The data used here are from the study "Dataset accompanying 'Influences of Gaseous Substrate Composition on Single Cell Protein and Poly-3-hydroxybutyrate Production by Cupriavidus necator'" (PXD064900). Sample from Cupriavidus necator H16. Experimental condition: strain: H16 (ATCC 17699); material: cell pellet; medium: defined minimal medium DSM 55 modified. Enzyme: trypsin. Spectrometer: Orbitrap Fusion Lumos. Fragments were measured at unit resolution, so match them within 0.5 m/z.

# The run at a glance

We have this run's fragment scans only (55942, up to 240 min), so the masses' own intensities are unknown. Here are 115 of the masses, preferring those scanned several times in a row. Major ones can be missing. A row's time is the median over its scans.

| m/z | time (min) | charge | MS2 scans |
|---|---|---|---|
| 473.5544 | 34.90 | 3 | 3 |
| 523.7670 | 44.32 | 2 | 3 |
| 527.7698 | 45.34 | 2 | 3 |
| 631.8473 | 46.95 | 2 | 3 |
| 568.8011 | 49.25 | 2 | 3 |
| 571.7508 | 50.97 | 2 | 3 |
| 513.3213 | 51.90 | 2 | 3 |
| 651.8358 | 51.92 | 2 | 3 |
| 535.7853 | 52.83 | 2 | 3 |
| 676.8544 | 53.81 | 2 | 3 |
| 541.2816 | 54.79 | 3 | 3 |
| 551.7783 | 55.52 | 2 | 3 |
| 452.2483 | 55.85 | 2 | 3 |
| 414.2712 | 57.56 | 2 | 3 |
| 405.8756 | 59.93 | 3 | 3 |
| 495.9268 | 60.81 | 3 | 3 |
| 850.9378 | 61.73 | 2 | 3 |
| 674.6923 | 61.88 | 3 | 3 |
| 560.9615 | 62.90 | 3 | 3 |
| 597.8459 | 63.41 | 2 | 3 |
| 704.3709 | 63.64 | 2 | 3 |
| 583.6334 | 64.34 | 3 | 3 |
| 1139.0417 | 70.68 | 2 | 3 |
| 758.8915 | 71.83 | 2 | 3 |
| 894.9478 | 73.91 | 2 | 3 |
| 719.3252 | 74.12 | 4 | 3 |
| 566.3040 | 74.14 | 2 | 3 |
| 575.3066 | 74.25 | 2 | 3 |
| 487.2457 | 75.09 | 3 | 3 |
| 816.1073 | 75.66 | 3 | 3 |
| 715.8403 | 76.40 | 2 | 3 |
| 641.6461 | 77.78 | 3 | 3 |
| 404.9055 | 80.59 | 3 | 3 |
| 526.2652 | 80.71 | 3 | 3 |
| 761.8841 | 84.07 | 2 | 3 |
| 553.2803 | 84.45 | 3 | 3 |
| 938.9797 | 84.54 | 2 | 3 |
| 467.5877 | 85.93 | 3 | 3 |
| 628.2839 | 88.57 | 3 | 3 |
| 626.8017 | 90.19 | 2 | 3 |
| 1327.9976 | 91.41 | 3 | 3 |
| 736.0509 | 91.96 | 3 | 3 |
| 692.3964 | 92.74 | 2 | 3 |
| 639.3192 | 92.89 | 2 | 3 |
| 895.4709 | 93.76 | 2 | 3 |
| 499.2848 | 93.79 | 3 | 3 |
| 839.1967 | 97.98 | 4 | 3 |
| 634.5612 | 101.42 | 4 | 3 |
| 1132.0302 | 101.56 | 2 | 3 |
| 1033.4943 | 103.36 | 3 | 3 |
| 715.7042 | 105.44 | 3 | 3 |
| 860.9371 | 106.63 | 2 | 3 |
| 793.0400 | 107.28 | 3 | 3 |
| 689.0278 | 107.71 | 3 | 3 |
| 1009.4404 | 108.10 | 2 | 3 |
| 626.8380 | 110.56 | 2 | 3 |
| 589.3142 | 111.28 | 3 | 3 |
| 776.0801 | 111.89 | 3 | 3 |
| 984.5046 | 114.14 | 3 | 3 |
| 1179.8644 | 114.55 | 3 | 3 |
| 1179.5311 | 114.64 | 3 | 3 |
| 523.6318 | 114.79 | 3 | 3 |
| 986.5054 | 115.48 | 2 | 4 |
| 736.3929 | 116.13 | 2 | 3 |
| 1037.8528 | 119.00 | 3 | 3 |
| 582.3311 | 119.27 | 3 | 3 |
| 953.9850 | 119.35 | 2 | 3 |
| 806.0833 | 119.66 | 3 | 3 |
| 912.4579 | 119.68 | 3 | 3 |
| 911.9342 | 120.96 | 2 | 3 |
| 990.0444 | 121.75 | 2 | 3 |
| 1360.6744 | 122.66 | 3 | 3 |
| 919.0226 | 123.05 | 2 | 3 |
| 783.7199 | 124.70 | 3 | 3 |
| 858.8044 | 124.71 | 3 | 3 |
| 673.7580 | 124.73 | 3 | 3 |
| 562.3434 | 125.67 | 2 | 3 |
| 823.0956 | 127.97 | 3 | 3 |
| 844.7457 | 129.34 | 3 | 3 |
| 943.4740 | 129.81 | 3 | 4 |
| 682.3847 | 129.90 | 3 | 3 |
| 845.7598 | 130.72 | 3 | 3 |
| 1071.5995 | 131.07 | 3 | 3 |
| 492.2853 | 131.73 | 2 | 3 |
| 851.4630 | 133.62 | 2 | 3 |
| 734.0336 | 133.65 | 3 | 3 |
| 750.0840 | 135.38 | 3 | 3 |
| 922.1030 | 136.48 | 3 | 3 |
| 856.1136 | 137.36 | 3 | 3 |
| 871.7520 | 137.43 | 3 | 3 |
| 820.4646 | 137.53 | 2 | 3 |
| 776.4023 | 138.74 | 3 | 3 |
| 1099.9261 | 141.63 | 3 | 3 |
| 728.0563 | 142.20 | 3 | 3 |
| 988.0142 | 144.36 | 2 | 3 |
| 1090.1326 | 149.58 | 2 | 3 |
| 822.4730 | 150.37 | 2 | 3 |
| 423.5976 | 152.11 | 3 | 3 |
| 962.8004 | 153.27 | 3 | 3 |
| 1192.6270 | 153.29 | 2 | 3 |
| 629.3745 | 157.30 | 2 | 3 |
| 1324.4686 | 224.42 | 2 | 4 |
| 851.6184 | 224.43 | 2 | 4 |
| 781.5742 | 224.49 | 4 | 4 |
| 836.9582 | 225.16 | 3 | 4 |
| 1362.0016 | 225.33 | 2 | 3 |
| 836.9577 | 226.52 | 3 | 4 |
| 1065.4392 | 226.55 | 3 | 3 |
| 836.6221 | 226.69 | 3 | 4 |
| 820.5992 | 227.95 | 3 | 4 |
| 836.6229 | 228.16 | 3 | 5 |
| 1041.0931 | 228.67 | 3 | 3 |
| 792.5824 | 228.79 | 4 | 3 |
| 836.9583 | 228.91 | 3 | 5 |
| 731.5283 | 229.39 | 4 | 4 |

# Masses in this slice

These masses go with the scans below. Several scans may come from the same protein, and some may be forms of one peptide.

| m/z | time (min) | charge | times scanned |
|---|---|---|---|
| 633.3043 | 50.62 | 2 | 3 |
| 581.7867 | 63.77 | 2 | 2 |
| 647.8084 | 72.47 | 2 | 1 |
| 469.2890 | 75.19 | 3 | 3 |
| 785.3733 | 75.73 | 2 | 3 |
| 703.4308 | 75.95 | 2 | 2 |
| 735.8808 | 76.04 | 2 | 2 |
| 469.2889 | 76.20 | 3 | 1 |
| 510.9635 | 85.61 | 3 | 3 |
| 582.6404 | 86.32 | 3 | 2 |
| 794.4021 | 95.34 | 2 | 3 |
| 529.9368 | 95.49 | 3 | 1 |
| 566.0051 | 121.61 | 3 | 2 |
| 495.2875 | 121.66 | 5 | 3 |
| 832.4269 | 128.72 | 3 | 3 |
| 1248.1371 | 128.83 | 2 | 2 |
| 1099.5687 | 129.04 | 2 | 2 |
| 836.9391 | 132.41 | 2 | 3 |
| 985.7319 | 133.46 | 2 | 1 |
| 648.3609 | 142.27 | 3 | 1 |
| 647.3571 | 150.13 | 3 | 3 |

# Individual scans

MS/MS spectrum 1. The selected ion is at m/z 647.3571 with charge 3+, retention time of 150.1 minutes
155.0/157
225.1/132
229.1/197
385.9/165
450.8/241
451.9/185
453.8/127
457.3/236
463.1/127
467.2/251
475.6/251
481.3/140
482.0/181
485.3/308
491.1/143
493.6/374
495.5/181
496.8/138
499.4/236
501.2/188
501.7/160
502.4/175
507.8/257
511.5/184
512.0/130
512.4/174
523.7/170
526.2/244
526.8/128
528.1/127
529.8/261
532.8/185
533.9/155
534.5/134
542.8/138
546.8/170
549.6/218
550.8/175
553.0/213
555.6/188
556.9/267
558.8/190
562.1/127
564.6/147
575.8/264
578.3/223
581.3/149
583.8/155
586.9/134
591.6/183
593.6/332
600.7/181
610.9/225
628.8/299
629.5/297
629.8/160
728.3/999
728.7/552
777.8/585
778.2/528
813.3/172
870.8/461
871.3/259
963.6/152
Rank 1: GAADAVAVIADALGSEVVRR
Chance of being right: 0.90
Also possible: none
Source protein: Response regulator (H16_A3117, Q0K729)
Peak identities:
- y11^2, 586.9
- y14^2, 728.3
- y15^2, 777.8
- y17^2, 870.8
- b6, 485.3
- b6-H2O, 467.2

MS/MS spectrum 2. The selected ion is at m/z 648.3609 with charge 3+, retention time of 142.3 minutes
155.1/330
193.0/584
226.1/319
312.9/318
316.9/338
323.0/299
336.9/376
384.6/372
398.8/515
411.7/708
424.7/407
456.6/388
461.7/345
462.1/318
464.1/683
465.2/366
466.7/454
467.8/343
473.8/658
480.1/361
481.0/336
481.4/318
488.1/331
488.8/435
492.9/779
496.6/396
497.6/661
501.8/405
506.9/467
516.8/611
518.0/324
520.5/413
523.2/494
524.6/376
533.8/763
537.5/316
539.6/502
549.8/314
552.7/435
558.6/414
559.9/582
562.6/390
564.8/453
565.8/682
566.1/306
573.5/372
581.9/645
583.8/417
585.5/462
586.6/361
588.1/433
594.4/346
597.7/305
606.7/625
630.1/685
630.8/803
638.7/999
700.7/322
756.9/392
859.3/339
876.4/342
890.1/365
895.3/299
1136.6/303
Rank 1: none found

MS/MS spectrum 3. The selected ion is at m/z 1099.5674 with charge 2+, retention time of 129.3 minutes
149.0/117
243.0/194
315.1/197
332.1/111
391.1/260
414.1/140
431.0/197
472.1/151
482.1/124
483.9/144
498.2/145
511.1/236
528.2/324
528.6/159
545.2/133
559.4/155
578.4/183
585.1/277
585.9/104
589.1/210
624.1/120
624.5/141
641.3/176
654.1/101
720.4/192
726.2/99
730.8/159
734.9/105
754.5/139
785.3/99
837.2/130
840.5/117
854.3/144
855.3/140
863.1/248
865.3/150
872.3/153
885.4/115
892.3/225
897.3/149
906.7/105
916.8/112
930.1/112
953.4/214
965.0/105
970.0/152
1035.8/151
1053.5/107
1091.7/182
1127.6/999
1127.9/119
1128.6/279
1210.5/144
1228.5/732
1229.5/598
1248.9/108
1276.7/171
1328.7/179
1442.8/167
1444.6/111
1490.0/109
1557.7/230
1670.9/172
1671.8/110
Rank 1: NVENALDDVTPGTLGETALIR
Chance of being right: 0.90
Also possible: none
Source protein: Hypothetical membrane associated protein (H16_B2395, Q0JYJ7)
Peak identities:
- y4, 472.1
- y8, 872.3
- y11, 1127.6
- y12, 1228.5
- y14, 1442.8
- y15, 1557.7
- y16, 1670.9
- b5, 528.2
- b6, 641.3
- b5-NH3, 511.1
- b6-NH3, 624.1
- b8-NH3, 854.3
- b9-NH3, 953.4
- b10-H2O, 1053.5
- a3, 315.1
- y12 M+1, 1229.5
- y16 M+1, 1671.8

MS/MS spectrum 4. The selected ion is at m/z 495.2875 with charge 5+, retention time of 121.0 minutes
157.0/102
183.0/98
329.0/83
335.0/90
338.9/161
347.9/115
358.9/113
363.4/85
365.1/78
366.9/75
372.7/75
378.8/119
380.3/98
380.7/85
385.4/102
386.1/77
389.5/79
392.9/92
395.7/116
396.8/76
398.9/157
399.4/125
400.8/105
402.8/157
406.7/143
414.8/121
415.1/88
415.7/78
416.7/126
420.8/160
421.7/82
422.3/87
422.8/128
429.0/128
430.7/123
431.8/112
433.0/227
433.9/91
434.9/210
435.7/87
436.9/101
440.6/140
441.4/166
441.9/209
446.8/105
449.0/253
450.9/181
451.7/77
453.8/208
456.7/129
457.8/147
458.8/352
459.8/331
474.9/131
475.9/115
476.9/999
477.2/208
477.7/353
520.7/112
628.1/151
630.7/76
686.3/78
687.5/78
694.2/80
Rank 1: ALPLPVSAPFHSSLLKPASDRLR
Chance of being right: 0.60
Also possible: none
Source protein: Malonyl CoA-acyl carrier protein transacylase (fabD, Q0K8M0), if the peptide is right
Peak identities: none made

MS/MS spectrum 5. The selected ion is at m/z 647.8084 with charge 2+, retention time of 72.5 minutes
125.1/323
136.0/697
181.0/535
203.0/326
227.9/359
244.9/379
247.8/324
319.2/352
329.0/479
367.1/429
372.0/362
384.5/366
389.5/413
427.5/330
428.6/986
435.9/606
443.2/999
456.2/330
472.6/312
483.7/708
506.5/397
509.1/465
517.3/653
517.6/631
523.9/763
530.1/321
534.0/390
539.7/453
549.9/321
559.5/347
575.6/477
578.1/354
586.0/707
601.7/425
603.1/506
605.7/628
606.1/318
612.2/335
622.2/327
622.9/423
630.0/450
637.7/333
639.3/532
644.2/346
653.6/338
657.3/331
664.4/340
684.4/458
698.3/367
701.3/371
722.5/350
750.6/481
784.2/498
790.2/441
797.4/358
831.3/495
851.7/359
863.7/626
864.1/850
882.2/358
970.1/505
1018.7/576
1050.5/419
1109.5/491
Rank 1: M(ox)PGEYGNELLR
Chance of being right: 0.90
Also possible: none
Source protein: Response regulator (H16_A3117, Q0K729)
Peak identities:
- y5, 644.2
- y6, 701.3
- y9, 1050.5
- b2, 244.9
- Imm-Y, 136.0

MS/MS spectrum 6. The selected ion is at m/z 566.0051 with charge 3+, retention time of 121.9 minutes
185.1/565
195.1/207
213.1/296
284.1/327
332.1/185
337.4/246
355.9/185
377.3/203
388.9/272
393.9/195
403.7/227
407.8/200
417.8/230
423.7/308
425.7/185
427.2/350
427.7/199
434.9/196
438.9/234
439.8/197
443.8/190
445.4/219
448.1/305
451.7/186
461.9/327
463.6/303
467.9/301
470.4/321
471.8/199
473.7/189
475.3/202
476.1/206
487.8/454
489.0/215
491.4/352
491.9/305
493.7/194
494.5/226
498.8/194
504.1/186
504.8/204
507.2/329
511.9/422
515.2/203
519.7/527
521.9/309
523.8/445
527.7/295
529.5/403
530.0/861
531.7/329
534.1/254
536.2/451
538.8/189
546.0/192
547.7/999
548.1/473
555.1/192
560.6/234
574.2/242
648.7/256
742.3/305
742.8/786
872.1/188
Rank 1: LVAVLEKAQAVLDQAK
Chance of being right: 0.90
Also possible: none
Source protein: Ribosome-binding ATPase YchF (ychF, Q0K6G9)
Peak identities:
- y5, 574.2
- y6^2, 337.4
- y10^2, 536.2
- y12^3, 438.9
- y14^2, 742.8
- b2, 213.1
- b3, 284.1
- b7^2, 377.3
- b2-H2O, 195.1
- a2, 185.1

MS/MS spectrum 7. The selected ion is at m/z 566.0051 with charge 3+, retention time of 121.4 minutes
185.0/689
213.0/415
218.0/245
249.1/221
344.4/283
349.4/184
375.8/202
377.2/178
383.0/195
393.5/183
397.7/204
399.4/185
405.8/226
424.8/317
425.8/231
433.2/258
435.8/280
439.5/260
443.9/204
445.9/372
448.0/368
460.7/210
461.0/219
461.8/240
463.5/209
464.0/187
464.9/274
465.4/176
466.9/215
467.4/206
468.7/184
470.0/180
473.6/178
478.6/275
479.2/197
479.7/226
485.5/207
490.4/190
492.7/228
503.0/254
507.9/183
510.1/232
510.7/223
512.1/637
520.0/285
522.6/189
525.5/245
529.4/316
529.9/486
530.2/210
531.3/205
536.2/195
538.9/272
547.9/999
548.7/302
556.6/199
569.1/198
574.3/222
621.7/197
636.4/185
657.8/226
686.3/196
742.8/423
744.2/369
Same precursor as scan 6. The peaks in common include that scan's b2, y5, y10^2 and y14^2.
Rank 1: LVAVLEKAQAVLDQAK
Chance of being right: 0.98
Also possible: none
Source protein: Ribosome-binding ATPase YchF (ychF, Q0K6G9)
Peak identities:
- y2, 218.0
- y4, 461.0
- y5, 574.3
- y7, 744.2
- y10^2, 536.2
- y14^2, 742.8
- b2, 213.0
- b4, 383.0
- b10^2, 512.1
- a2, 185.0

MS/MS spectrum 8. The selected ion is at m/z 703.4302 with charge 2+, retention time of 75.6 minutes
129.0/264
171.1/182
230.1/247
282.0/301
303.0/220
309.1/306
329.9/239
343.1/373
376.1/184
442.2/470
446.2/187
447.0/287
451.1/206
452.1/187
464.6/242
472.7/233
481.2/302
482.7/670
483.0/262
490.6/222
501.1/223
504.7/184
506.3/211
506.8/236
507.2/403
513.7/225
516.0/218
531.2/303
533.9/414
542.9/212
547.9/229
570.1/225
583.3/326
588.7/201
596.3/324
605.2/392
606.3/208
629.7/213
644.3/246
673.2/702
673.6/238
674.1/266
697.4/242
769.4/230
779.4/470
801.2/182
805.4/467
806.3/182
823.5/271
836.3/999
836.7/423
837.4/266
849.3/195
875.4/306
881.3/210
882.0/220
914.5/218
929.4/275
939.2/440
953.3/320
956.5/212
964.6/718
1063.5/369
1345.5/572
Rank 1: TGAIVKGPVPLPTR
Chance of being right: 0.90
Also possible: none
Source protein: Small ribosomal subunit protein uS10 (rpsJ, Q0K613)
Peak identities:
- y5, 583.3
- y7, 779.4
- y8, 836.3
- y9, 964.6
- y9^2, 482.7
- y10, 1063.5
- y11^2, 588.7
- b3, 230.1
- b4, 343.1
- b5, 442.2
- b6, 570.1
- b9, 823.5
- b9-H2O, 805.4

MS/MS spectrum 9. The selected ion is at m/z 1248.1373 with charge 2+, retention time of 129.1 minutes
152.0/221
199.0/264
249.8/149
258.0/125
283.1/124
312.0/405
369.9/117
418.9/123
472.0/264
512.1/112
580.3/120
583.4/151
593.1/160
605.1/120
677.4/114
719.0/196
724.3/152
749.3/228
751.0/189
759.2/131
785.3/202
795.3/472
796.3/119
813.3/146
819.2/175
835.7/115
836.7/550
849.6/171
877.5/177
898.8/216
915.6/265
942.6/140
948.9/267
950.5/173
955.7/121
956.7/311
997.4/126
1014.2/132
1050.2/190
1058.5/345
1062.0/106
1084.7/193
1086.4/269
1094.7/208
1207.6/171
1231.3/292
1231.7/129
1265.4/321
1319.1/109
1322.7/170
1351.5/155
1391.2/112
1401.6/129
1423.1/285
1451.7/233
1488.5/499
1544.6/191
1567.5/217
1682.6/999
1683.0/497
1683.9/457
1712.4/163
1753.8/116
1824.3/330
Rank 1: TEPNATQAPPPAILFVDDEATAVK
Chance of being right: 0.90
Also possible: none
Source protein: Response regulator (H16_A3117, Q0K729)
Peak identities:
- y10, 1094.7
- y11, 1207.6
- y14, 1488.5
- y16, 1682.6
- y17, 1753.8
- y17^2, 877.5
- y21^2, 1084.7
- b8, 813.3
- b14, 1401.6
- b7-H2O, 724.3
- b8-H2O, 795.3
- b11-H2O, 1086.4
- a8, 785.3

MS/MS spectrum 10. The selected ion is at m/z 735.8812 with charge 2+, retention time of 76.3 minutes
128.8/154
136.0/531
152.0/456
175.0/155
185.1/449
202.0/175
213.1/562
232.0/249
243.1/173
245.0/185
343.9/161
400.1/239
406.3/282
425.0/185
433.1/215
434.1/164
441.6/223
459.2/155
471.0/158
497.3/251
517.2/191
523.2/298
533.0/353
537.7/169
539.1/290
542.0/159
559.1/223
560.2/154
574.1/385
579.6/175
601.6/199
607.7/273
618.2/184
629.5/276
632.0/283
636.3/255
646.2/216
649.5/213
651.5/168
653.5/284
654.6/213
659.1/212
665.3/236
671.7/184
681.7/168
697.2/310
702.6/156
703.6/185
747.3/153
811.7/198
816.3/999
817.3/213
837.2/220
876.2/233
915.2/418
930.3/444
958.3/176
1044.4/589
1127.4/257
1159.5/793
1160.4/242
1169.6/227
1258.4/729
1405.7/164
Rank 1: VLVDEVNQDGGIGR
Chance of being right: 0.99
Also possible: none
Source protein: Ribosomal protein uS12 methylthiotransferase RimO (rimO, Q0KBP2)
Peak identities:
- y1, 175.0
- y2, 232.0
- y5, 459.2
- y6, 574.1
- y8, 816.3
- y9, 915.2
- y10, 1044.4
- y11, 1159.5
- y12, 1258.4
- b2, 213.1
- a2, 185.1
- y8 M+1, 817.3
- y11 M+1, 1160.4

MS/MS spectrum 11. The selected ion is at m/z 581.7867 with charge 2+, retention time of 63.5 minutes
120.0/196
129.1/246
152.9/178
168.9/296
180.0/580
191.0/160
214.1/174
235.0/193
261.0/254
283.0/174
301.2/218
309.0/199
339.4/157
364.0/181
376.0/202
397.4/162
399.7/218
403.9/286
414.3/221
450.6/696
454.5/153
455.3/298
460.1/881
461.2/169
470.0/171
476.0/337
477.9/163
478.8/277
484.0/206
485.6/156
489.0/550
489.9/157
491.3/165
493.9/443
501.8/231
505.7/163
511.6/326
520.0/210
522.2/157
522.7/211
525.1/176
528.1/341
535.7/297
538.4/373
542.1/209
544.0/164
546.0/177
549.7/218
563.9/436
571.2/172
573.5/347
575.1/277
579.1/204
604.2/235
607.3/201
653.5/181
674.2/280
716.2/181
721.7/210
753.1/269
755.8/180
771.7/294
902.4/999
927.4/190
Rank 1: LM(ox)DIVDPTDK
Chance of being right: 0.65
Also possible: none
Source protein: Small ribosomal subunit protein uS10 (rpsJ, Q0K613), if the peptide is right
Peak identities:
- y4, 460.1
- y5, 575.1
- y6, 674.2
- y8, 902.4
- y9^2, 525.1
- b2, 261.0
- b3, 376.0
- b4, 489.0
- parent-NH3^2, 573.5
- b4 M+1, 489.9

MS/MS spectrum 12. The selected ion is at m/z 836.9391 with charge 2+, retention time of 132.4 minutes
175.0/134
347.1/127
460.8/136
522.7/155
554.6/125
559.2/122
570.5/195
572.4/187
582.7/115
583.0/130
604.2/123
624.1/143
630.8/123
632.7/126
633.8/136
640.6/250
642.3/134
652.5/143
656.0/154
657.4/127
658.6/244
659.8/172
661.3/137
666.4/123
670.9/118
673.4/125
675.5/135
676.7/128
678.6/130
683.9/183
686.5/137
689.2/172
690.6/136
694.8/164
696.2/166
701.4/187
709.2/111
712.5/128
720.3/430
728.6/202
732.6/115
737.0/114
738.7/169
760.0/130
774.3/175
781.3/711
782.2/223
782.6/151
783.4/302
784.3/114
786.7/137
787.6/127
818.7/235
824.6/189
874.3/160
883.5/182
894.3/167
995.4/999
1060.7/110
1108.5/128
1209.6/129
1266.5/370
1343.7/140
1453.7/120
Rank 1: TTGFGTLTLPAYFQR
Chance of being right: 0.99
Also possible: none
Source protein: Putative aldolase (PHG120, Q7WXK4)
Peak identities:
- y6, 781.3
- y7, 894.3
- y8, 995.4
- y9, 1108.5
- y9^2, 554.6
- y10, 1209.6
- y11, 1266.5
- y11^2, 633.8
- b9-H2O, 874.3
- y1 or a2, 175.0
- y6 M+1, 782.2

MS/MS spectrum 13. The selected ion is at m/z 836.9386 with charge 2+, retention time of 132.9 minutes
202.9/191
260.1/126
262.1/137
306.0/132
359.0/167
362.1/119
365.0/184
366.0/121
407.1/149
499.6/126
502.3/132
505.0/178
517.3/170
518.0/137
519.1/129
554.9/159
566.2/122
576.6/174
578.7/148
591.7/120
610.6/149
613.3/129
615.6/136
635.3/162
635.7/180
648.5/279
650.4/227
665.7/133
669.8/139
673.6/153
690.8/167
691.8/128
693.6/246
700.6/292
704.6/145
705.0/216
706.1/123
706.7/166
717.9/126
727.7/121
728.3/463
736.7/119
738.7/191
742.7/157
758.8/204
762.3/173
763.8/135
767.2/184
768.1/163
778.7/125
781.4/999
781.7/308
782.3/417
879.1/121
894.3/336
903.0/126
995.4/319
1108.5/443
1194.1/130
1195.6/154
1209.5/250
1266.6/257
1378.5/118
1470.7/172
The same precursor as scan 12. The peaks in common include that scan's y6, y7, y8, y9, y9^2, y10 and y11.
Rank 1: TTGFGTLTLPAYFQR
Chance of being right: 0.99
Also possible: none
Source protein: Putative aldolase (PHG120, Q7WXK4)
Peak identities:
- y4, 613.3
- y6, 781.4
- y7, 894.3
- y8, 995.4
- y9, 1108.5
- y9^2, 554.9
- y10, 1209.5
- y11, 1266.6
- y13, 1470.7
- b2, 202.9
- b3, 260.1
- b4, 407.1

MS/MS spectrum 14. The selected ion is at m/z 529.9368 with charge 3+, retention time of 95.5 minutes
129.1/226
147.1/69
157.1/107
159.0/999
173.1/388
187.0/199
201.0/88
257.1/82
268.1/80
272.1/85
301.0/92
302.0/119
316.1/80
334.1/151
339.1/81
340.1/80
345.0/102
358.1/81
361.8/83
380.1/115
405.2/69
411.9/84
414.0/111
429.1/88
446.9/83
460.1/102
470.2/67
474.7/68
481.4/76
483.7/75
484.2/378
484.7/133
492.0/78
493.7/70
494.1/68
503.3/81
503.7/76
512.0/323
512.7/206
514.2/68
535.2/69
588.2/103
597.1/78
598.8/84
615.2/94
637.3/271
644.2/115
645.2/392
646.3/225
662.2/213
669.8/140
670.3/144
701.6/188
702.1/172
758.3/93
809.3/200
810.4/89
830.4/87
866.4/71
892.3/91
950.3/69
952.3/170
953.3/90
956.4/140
Rank 1: ATVEEASAALGQDLGR
Chance of being right: 0.99
Also possible: none
Source protein: Malonyl CoA-acyl carrier protein transacylase (fabD, Q0K8M0)
Peak identities:
- y4, 460.1
- y5, 588.2
- y6, 645.2
- y7, 758.3
- b2, 173.1
- b3, 272.1
- b9, 830.4
- y1-H2O, 157.1
- b11-H2O^2, 492.0
- b8^2 or y7^2, 380.1

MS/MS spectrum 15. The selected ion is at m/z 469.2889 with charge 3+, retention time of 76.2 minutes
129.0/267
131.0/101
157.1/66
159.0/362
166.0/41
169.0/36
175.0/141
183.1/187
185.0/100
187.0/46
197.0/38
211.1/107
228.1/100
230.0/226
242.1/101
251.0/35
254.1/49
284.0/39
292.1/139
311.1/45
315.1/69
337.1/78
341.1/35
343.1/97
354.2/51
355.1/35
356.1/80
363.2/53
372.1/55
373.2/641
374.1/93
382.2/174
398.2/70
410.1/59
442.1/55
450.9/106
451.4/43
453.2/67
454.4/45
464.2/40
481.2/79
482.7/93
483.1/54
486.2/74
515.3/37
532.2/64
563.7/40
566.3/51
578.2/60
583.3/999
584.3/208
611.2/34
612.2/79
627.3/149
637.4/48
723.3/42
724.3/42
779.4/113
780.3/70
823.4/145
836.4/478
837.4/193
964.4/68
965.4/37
Same neutral mass as scan 8, in a different charge state. Recurring here: scan 8's b4, b5, b9, y5, y7, y8, y9 and y9^2.
Rank 1: TGAIVKGPVPLPTR
Chance of being right: 0.99
Also possible: none
Source protein: Small ribosomal subunit protein uS10 (rpsJ, Q0K613)
Peak identities:
- y1, 175.0
- y3, 373.2
- y4, 486.2
- y5, 583.3
- y5^2, 292.1
- y7, 779.4
- y8, 836.4
- y9, 964.4
- y9^2, 482.7
- y10^2, 532.2
- b2, 159.0
- b3, 230.0
- b4, 343.1
- b5, 442.1
- b7, 627.3
- b8, 724.3
- b9, 823.4
- y1-H2O, 157.1
- y3-NH3, 356.1
- a2, 131.0
- a4, 315.1
- y3 M+1, 374.1
- y5 M+1, 584.3
- y7 M+1, 780.3
- y8 M+1, 837.4
- y9 M+1, 965.4

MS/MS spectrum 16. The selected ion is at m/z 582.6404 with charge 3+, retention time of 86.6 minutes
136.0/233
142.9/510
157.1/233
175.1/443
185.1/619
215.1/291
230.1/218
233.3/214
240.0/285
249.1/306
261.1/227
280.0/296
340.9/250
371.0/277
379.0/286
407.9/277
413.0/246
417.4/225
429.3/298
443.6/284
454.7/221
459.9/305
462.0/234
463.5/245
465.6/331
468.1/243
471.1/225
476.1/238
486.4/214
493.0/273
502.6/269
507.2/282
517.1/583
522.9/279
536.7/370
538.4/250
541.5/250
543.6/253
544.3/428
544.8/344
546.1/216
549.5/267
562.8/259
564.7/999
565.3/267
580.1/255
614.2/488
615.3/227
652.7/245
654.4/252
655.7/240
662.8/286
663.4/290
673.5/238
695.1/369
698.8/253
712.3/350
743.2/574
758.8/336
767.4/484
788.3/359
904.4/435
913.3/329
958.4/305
Rank 1: FRPFNGGAGVEPVSGVR
Chance of being right: 0.75
Also possible: none
Source protein: MBL fold metallo-hydrolase (H16_B0067, Q0K551), if the peptide is right
Peak identities:
- y1, 175.1
- y5, 517.1
- y6, 614.2
- y7, 743.2
- y14^2, 673.5
- b9, 904.4
- b10^2, 502.6

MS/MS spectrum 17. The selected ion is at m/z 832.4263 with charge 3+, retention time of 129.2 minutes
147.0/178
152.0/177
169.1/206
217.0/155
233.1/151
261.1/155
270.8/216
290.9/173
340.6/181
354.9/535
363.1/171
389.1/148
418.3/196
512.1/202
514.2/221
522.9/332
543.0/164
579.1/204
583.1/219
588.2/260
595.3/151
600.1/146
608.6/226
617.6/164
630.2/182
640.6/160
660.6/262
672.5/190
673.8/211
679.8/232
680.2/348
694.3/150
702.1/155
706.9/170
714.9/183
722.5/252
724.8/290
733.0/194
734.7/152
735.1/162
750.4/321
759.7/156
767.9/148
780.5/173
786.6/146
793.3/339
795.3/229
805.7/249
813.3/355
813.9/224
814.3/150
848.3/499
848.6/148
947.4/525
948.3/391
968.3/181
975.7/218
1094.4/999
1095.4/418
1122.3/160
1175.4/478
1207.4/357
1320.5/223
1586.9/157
The same neutral mass as scan 9, in a different charge state and at about the same time. Shared peaks include that scan's b8, y10 and y11.
Rank 1: TEPNATQAPPPAILFVDDEATAVK
Chance of being right: 0.90
Also possible: none
Source protein: Response regulator (H16_A3117, Q0K729)
Peak identities:
- y1, 147.0
- y8, 848.3
- y9, 947.4
- y10, 1094.4
- y11, 1207.4
- y12, 1320.5
- y12^2, 660.6
- y15^2, 793.3
- b8, 813.3
- b12, 1175.4
- b12^2, 588.2
- b8-H2O, 795.3
- b12-H2O^2, 579.1
- y9 M+1, 948.3
- y10 M+1, 1095.4

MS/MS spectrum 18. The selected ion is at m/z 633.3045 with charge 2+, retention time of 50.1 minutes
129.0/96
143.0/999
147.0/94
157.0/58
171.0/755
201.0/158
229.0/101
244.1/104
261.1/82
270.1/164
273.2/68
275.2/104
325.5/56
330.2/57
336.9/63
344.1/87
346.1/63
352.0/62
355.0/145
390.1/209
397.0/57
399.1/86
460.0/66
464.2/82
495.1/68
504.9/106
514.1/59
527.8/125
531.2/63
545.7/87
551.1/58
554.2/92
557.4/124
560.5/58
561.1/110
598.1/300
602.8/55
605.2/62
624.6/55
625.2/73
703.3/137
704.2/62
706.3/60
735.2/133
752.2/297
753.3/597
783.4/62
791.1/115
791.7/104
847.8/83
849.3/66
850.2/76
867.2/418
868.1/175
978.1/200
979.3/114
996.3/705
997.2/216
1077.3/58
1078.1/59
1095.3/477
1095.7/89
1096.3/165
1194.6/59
Rank 1: AVVEDQSFENK
Chance of being right: 0.99
Also possible: none
Source protein: CBS domain-containing protein (H16_A1314, Q0KC17)
Peak identities:
- y1, 147.0
- y2, 261.1
- y3, 390.1
- y6, 752.2
- y7, 867.2
- y8, 996.3
- y9, 1095.3
- y10, 1194.6
- y10^2, 598.1
- b2, 171.0
- b3, 270.1
- b4, 399.1
- b5, 514.1
- y1-H2O, 129.0
- y2-NH3, 244.1
- y6-NH3, 735.2
- y7-H2O, 849.3
- y7-NH3, 850.2
- y9-H2O, 1077.3
- b6-NH3, 625.2
- a2, 143.0
- y7 M+1, 868.1
- y8 M+1, 997.2

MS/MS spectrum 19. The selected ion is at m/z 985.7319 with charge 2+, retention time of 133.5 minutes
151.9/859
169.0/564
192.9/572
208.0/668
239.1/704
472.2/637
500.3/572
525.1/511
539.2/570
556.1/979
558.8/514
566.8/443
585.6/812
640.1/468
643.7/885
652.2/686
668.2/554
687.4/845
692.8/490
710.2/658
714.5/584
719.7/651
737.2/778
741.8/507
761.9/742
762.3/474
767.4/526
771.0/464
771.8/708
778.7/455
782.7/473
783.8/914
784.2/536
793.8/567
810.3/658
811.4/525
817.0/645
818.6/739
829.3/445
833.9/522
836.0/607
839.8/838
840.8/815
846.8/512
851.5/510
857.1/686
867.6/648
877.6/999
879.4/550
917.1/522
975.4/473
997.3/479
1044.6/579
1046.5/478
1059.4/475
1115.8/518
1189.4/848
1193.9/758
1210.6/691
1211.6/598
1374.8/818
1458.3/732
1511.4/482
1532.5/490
Rank 1: none found

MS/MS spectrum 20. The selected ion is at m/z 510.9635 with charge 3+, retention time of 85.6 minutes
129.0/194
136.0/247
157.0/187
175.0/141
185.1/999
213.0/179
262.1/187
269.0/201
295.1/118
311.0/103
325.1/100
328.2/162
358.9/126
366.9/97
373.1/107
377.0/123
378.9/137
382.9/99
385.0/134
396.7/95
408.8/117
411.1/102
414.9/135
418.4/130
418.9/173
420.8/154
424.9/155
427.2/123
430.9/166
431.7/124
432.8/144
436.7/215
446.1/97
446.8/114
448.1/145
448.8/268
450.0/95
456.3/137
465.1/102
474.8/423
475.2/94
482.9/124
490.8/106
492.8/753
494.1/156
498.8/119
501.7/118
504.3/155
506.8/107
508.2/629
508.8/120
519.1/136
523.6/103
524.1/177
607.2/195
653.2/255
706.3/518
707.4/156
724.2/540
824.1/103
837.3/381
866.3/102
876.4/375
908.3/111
Rank 1: VLDAGAQGIVVPHVR
Chance of being right: 0.99
Also possible: none
Source protein: Putative aldolase (PHG120, Q7WXK4)
Peak identities:
- y1, 175.0
- y3, 411.1
- y4, 508.2
- y5, 607.2
- y6, 706.3
- y8, 876.4
- b2, 213.0
- b5, 456.3
- y1-H2O, 157.0
- a2, 185.1
- b3 or b7^2, 328.2
- y6 M+1, 707.4

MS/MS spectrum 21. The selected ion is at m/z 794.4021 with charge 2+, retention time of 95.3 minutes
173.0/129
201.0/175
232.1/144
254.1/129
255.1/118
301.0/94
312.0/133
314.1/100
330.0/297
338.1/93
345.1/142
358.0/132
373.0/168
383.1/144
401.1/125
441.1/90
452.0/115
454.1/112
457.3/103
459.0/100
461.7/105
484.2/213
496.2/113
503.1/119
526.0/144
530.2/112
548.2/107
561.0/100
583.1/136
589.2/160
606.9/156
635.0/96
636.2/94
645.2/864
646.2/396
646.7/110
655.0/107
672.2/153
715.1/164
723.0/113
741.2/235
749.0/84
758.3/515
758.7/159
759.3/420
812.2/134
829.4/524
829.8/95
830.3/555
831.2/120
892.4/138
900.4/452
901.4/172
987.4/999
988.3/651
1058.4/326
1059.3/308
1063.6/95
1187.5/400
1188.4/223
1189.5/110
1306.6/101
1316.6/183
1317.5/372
The same neutral mass as scan 14, at another charge and at about the same time. Recurring here: scan 14's b2, b9, y6 and y7.
Rank 1: ATVEEASAALGQDLGR
Chance of being right: 0.99
Also possible: none
Source protein: Malonyl CoA-acyl carrier protein transacylase (fabD, Q0K8M0)
Peak identities:
- y2, 232.1
- y3, 345.1
- y6, 645.2
- y7, 758.3
- y8, 829.4
- y9, 900.4
- y10, 987.4
- y11, 1058.4
- y12, 1187.5
- y13, 1316.6
- b2, 173.0
- b4, 401.1
- b5, 530.2
- b9, 830.3
- b3-H2O, 254.1
- b4-H2O, 383.1
- b6-H2O, 583.1
- b8-H2O or y7-NH3, 741.2
- y6 M+1, 646.2
- b9 M+1, 831.2
- y9 M+1, 901.4
- y10 M+1, 988.3
- y12 M+1, 1188.4

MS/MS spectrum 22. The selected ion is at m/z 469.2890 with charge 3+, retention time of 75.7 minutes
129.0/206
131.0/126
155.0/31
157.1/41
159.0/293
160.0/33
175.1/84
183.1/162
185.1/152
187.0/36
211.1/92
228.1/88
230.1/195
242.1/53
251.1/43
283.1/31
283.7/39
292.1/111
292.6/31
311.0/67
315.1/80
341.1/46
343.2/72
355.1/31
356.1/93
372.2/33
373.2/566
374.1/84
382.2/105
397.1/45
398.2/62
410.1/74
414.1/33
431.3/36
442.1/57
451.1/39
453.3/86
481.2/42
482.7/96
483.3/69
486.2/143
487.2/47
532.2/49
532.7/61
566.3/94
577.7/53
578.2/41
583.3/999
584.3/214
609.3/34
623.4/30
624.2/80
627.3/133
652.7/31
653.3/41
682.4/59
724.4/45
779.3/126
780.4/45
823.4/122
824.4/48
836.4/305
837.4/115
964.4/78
Same precursor as scan 15. Shared peaks include that scan's y4, y5, y5^2, y7, y8, y9, y9^2 and y10^2.
Rank 1: TGAIVKGPVPLPTR
Chance of being right: 0.99
Also possible: none
Source protein: Small ribosomal subunit protein uS10 (rpsJ, Q0K613)
Peak identities:
- y1, 175.1
- y3, 373.2
- y3^2, 187.0
- y4, 486.2
- y5, 583.3
- y5^2, 292.1
- y6, 682.4
- y7, 779.3
- y8, 836.4
- y9, 964.4
- y9^2, 482.7
- y10^2, 532.2
- y12^2, 624.2
- b2, 159.0
- b3, 230.1
- b4, 343.2
- b5, 442.1
- b7, 627.3
- b8, 724.4
- b9, 823.4
- y3-H2O, 355.1
- y3-NH3, 356.1
- b7-H2O, 609.3
- a2, 131.0
- a4, 315.1
- y5-NH3 or b12^2, 566.3
- y3 M+1, 374.1
- y4 M+1, 487.2
- y5 M+1, 584.3
- y7 M+1, 780.4
- b9 M+1, 824.4
- y8 M+1, 837.4

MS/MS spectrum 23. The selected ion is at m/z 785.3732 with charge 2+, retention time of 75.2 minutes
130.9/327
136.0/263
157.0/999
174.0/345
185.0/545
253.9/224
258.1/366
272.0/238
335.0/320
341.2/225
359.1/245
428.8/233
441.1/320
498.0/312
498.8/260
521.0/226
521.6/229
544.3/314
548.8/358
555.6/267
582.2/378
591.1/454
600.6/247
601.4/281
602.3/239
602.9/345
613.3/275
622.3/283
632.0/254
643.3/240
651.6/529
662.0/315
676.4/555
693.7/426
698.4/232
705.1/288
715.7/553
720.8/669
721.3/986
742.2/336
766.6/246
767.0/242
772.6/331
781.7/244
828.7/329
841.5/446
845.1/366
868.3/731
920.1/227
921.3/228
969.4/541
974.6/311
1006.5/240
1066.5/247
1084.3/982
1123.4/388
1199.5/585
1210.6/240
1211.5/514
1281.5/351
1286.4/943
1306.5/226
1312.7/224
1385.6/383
Rank 1: AIVSDDTFTTSDAAR
Chance of being right: 0.99
Also possible: none
Source protein: Uncharacterized protein (H16_A2514, Q0K8R9)
Peak identities:
- y7, 721.3
- y8, 868.3
- y9, 969.4
- y10, 1084.3
- y11, 1199.5
- y12, 1286.4
- y13, 1385.6
- y13^2, 693.7
- b2, 185.0
- b13-H2O, 1306.5
- a2 or y1-H2O, 157.0

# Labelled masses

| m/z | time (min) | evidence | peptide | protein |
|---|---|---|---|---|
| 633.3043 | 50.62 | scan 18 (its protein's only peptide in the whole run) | AVVEDQSFENK | CBS domain-containing protein (Q0KC17) (rests on one peptide) |
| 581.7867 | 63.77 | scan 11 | LM(ox)DIVDPTDK (uncertain) | rpsJ, if the peptide is right |
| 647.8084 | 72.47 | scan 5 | M(ox)PGEYGNELLR | Response regulator (Q0K729) |
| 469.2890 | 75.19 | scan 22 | TGAIVKGPVPLPTR | rpsJ |
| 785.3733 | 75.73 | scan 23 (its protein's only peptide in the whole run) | AIVSDDTFTTSDAAR | Uncharacterized protein (Q0K8R9) (rests on one peptide) |
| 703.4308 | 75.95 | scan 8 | TGAIVKGPVPLPTR | rpsJ |
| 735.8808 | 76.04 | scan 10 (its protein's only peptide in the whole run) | VLVDEVNQDGGIGR | rimO (rests on one peptide) |
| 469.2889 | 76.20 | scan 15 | TGAIVKGPVPLPTR | rpsJ |
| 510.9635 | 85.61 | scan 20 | VLDAGAQGIVVPHVR | PHG120 |
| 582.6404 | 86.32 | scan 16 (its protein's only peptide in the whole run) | FRPFNGGAGVEPVSGVR (uncertain) | MBL fold metallo-hydrolase (Q0K551), if the peptide is right (rests on one peptide) |
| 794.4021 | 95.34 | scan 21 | ATVEEASAALGQDLGR | fabD |
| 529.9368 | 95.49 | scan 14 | ATVEEASAALGQDLGR | fabD |
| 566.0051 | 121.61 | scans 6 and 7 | LVAVLEKAQAVLDQAK | ychF |
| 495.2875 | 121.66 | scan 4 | ALPLPVSAPFHSSLLKPASDRLR (uncertain) | fabD, if the peptide is right |
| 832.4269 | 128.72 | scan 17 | TEPNATQAPPPAILFVDDEATAVK | Response regulator (Q0K729) |
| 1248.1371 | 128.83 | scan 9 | TEPNATQAPPPAILFVDDEATAVK | Response regulator (Q0K729) |
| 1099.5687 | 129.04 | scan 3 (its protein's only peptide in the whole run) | NVENALDDVTPGTLGETALIR | Hypothetical membrane associated protein (Q0JYJ7) (rests on one peptide) |
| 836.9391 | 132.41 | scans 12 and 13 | TTGFGTLTLPAYFQR | PHG120 |
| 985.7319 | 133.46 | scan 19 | no label | - |
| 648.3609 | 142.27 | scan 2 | no label | - |
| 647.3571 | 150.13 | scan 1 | GAADAVAVIADALGSEVVRR | Response regulator (Q0K729) |

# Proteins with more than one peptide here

- Scans 1, 5, 9 and 17: 3 peptides of Response regulator (H16_A3117, Q0K729). These scans cover residues 2-25, 66-76 and 234-253 of its 335 residues.
- Scans 12, 13 and 20: 2 peptides of Putative aldolase (PHG120, Q7WXK4). These scans cover residues 84-98 and 125-139 of its 253 residues.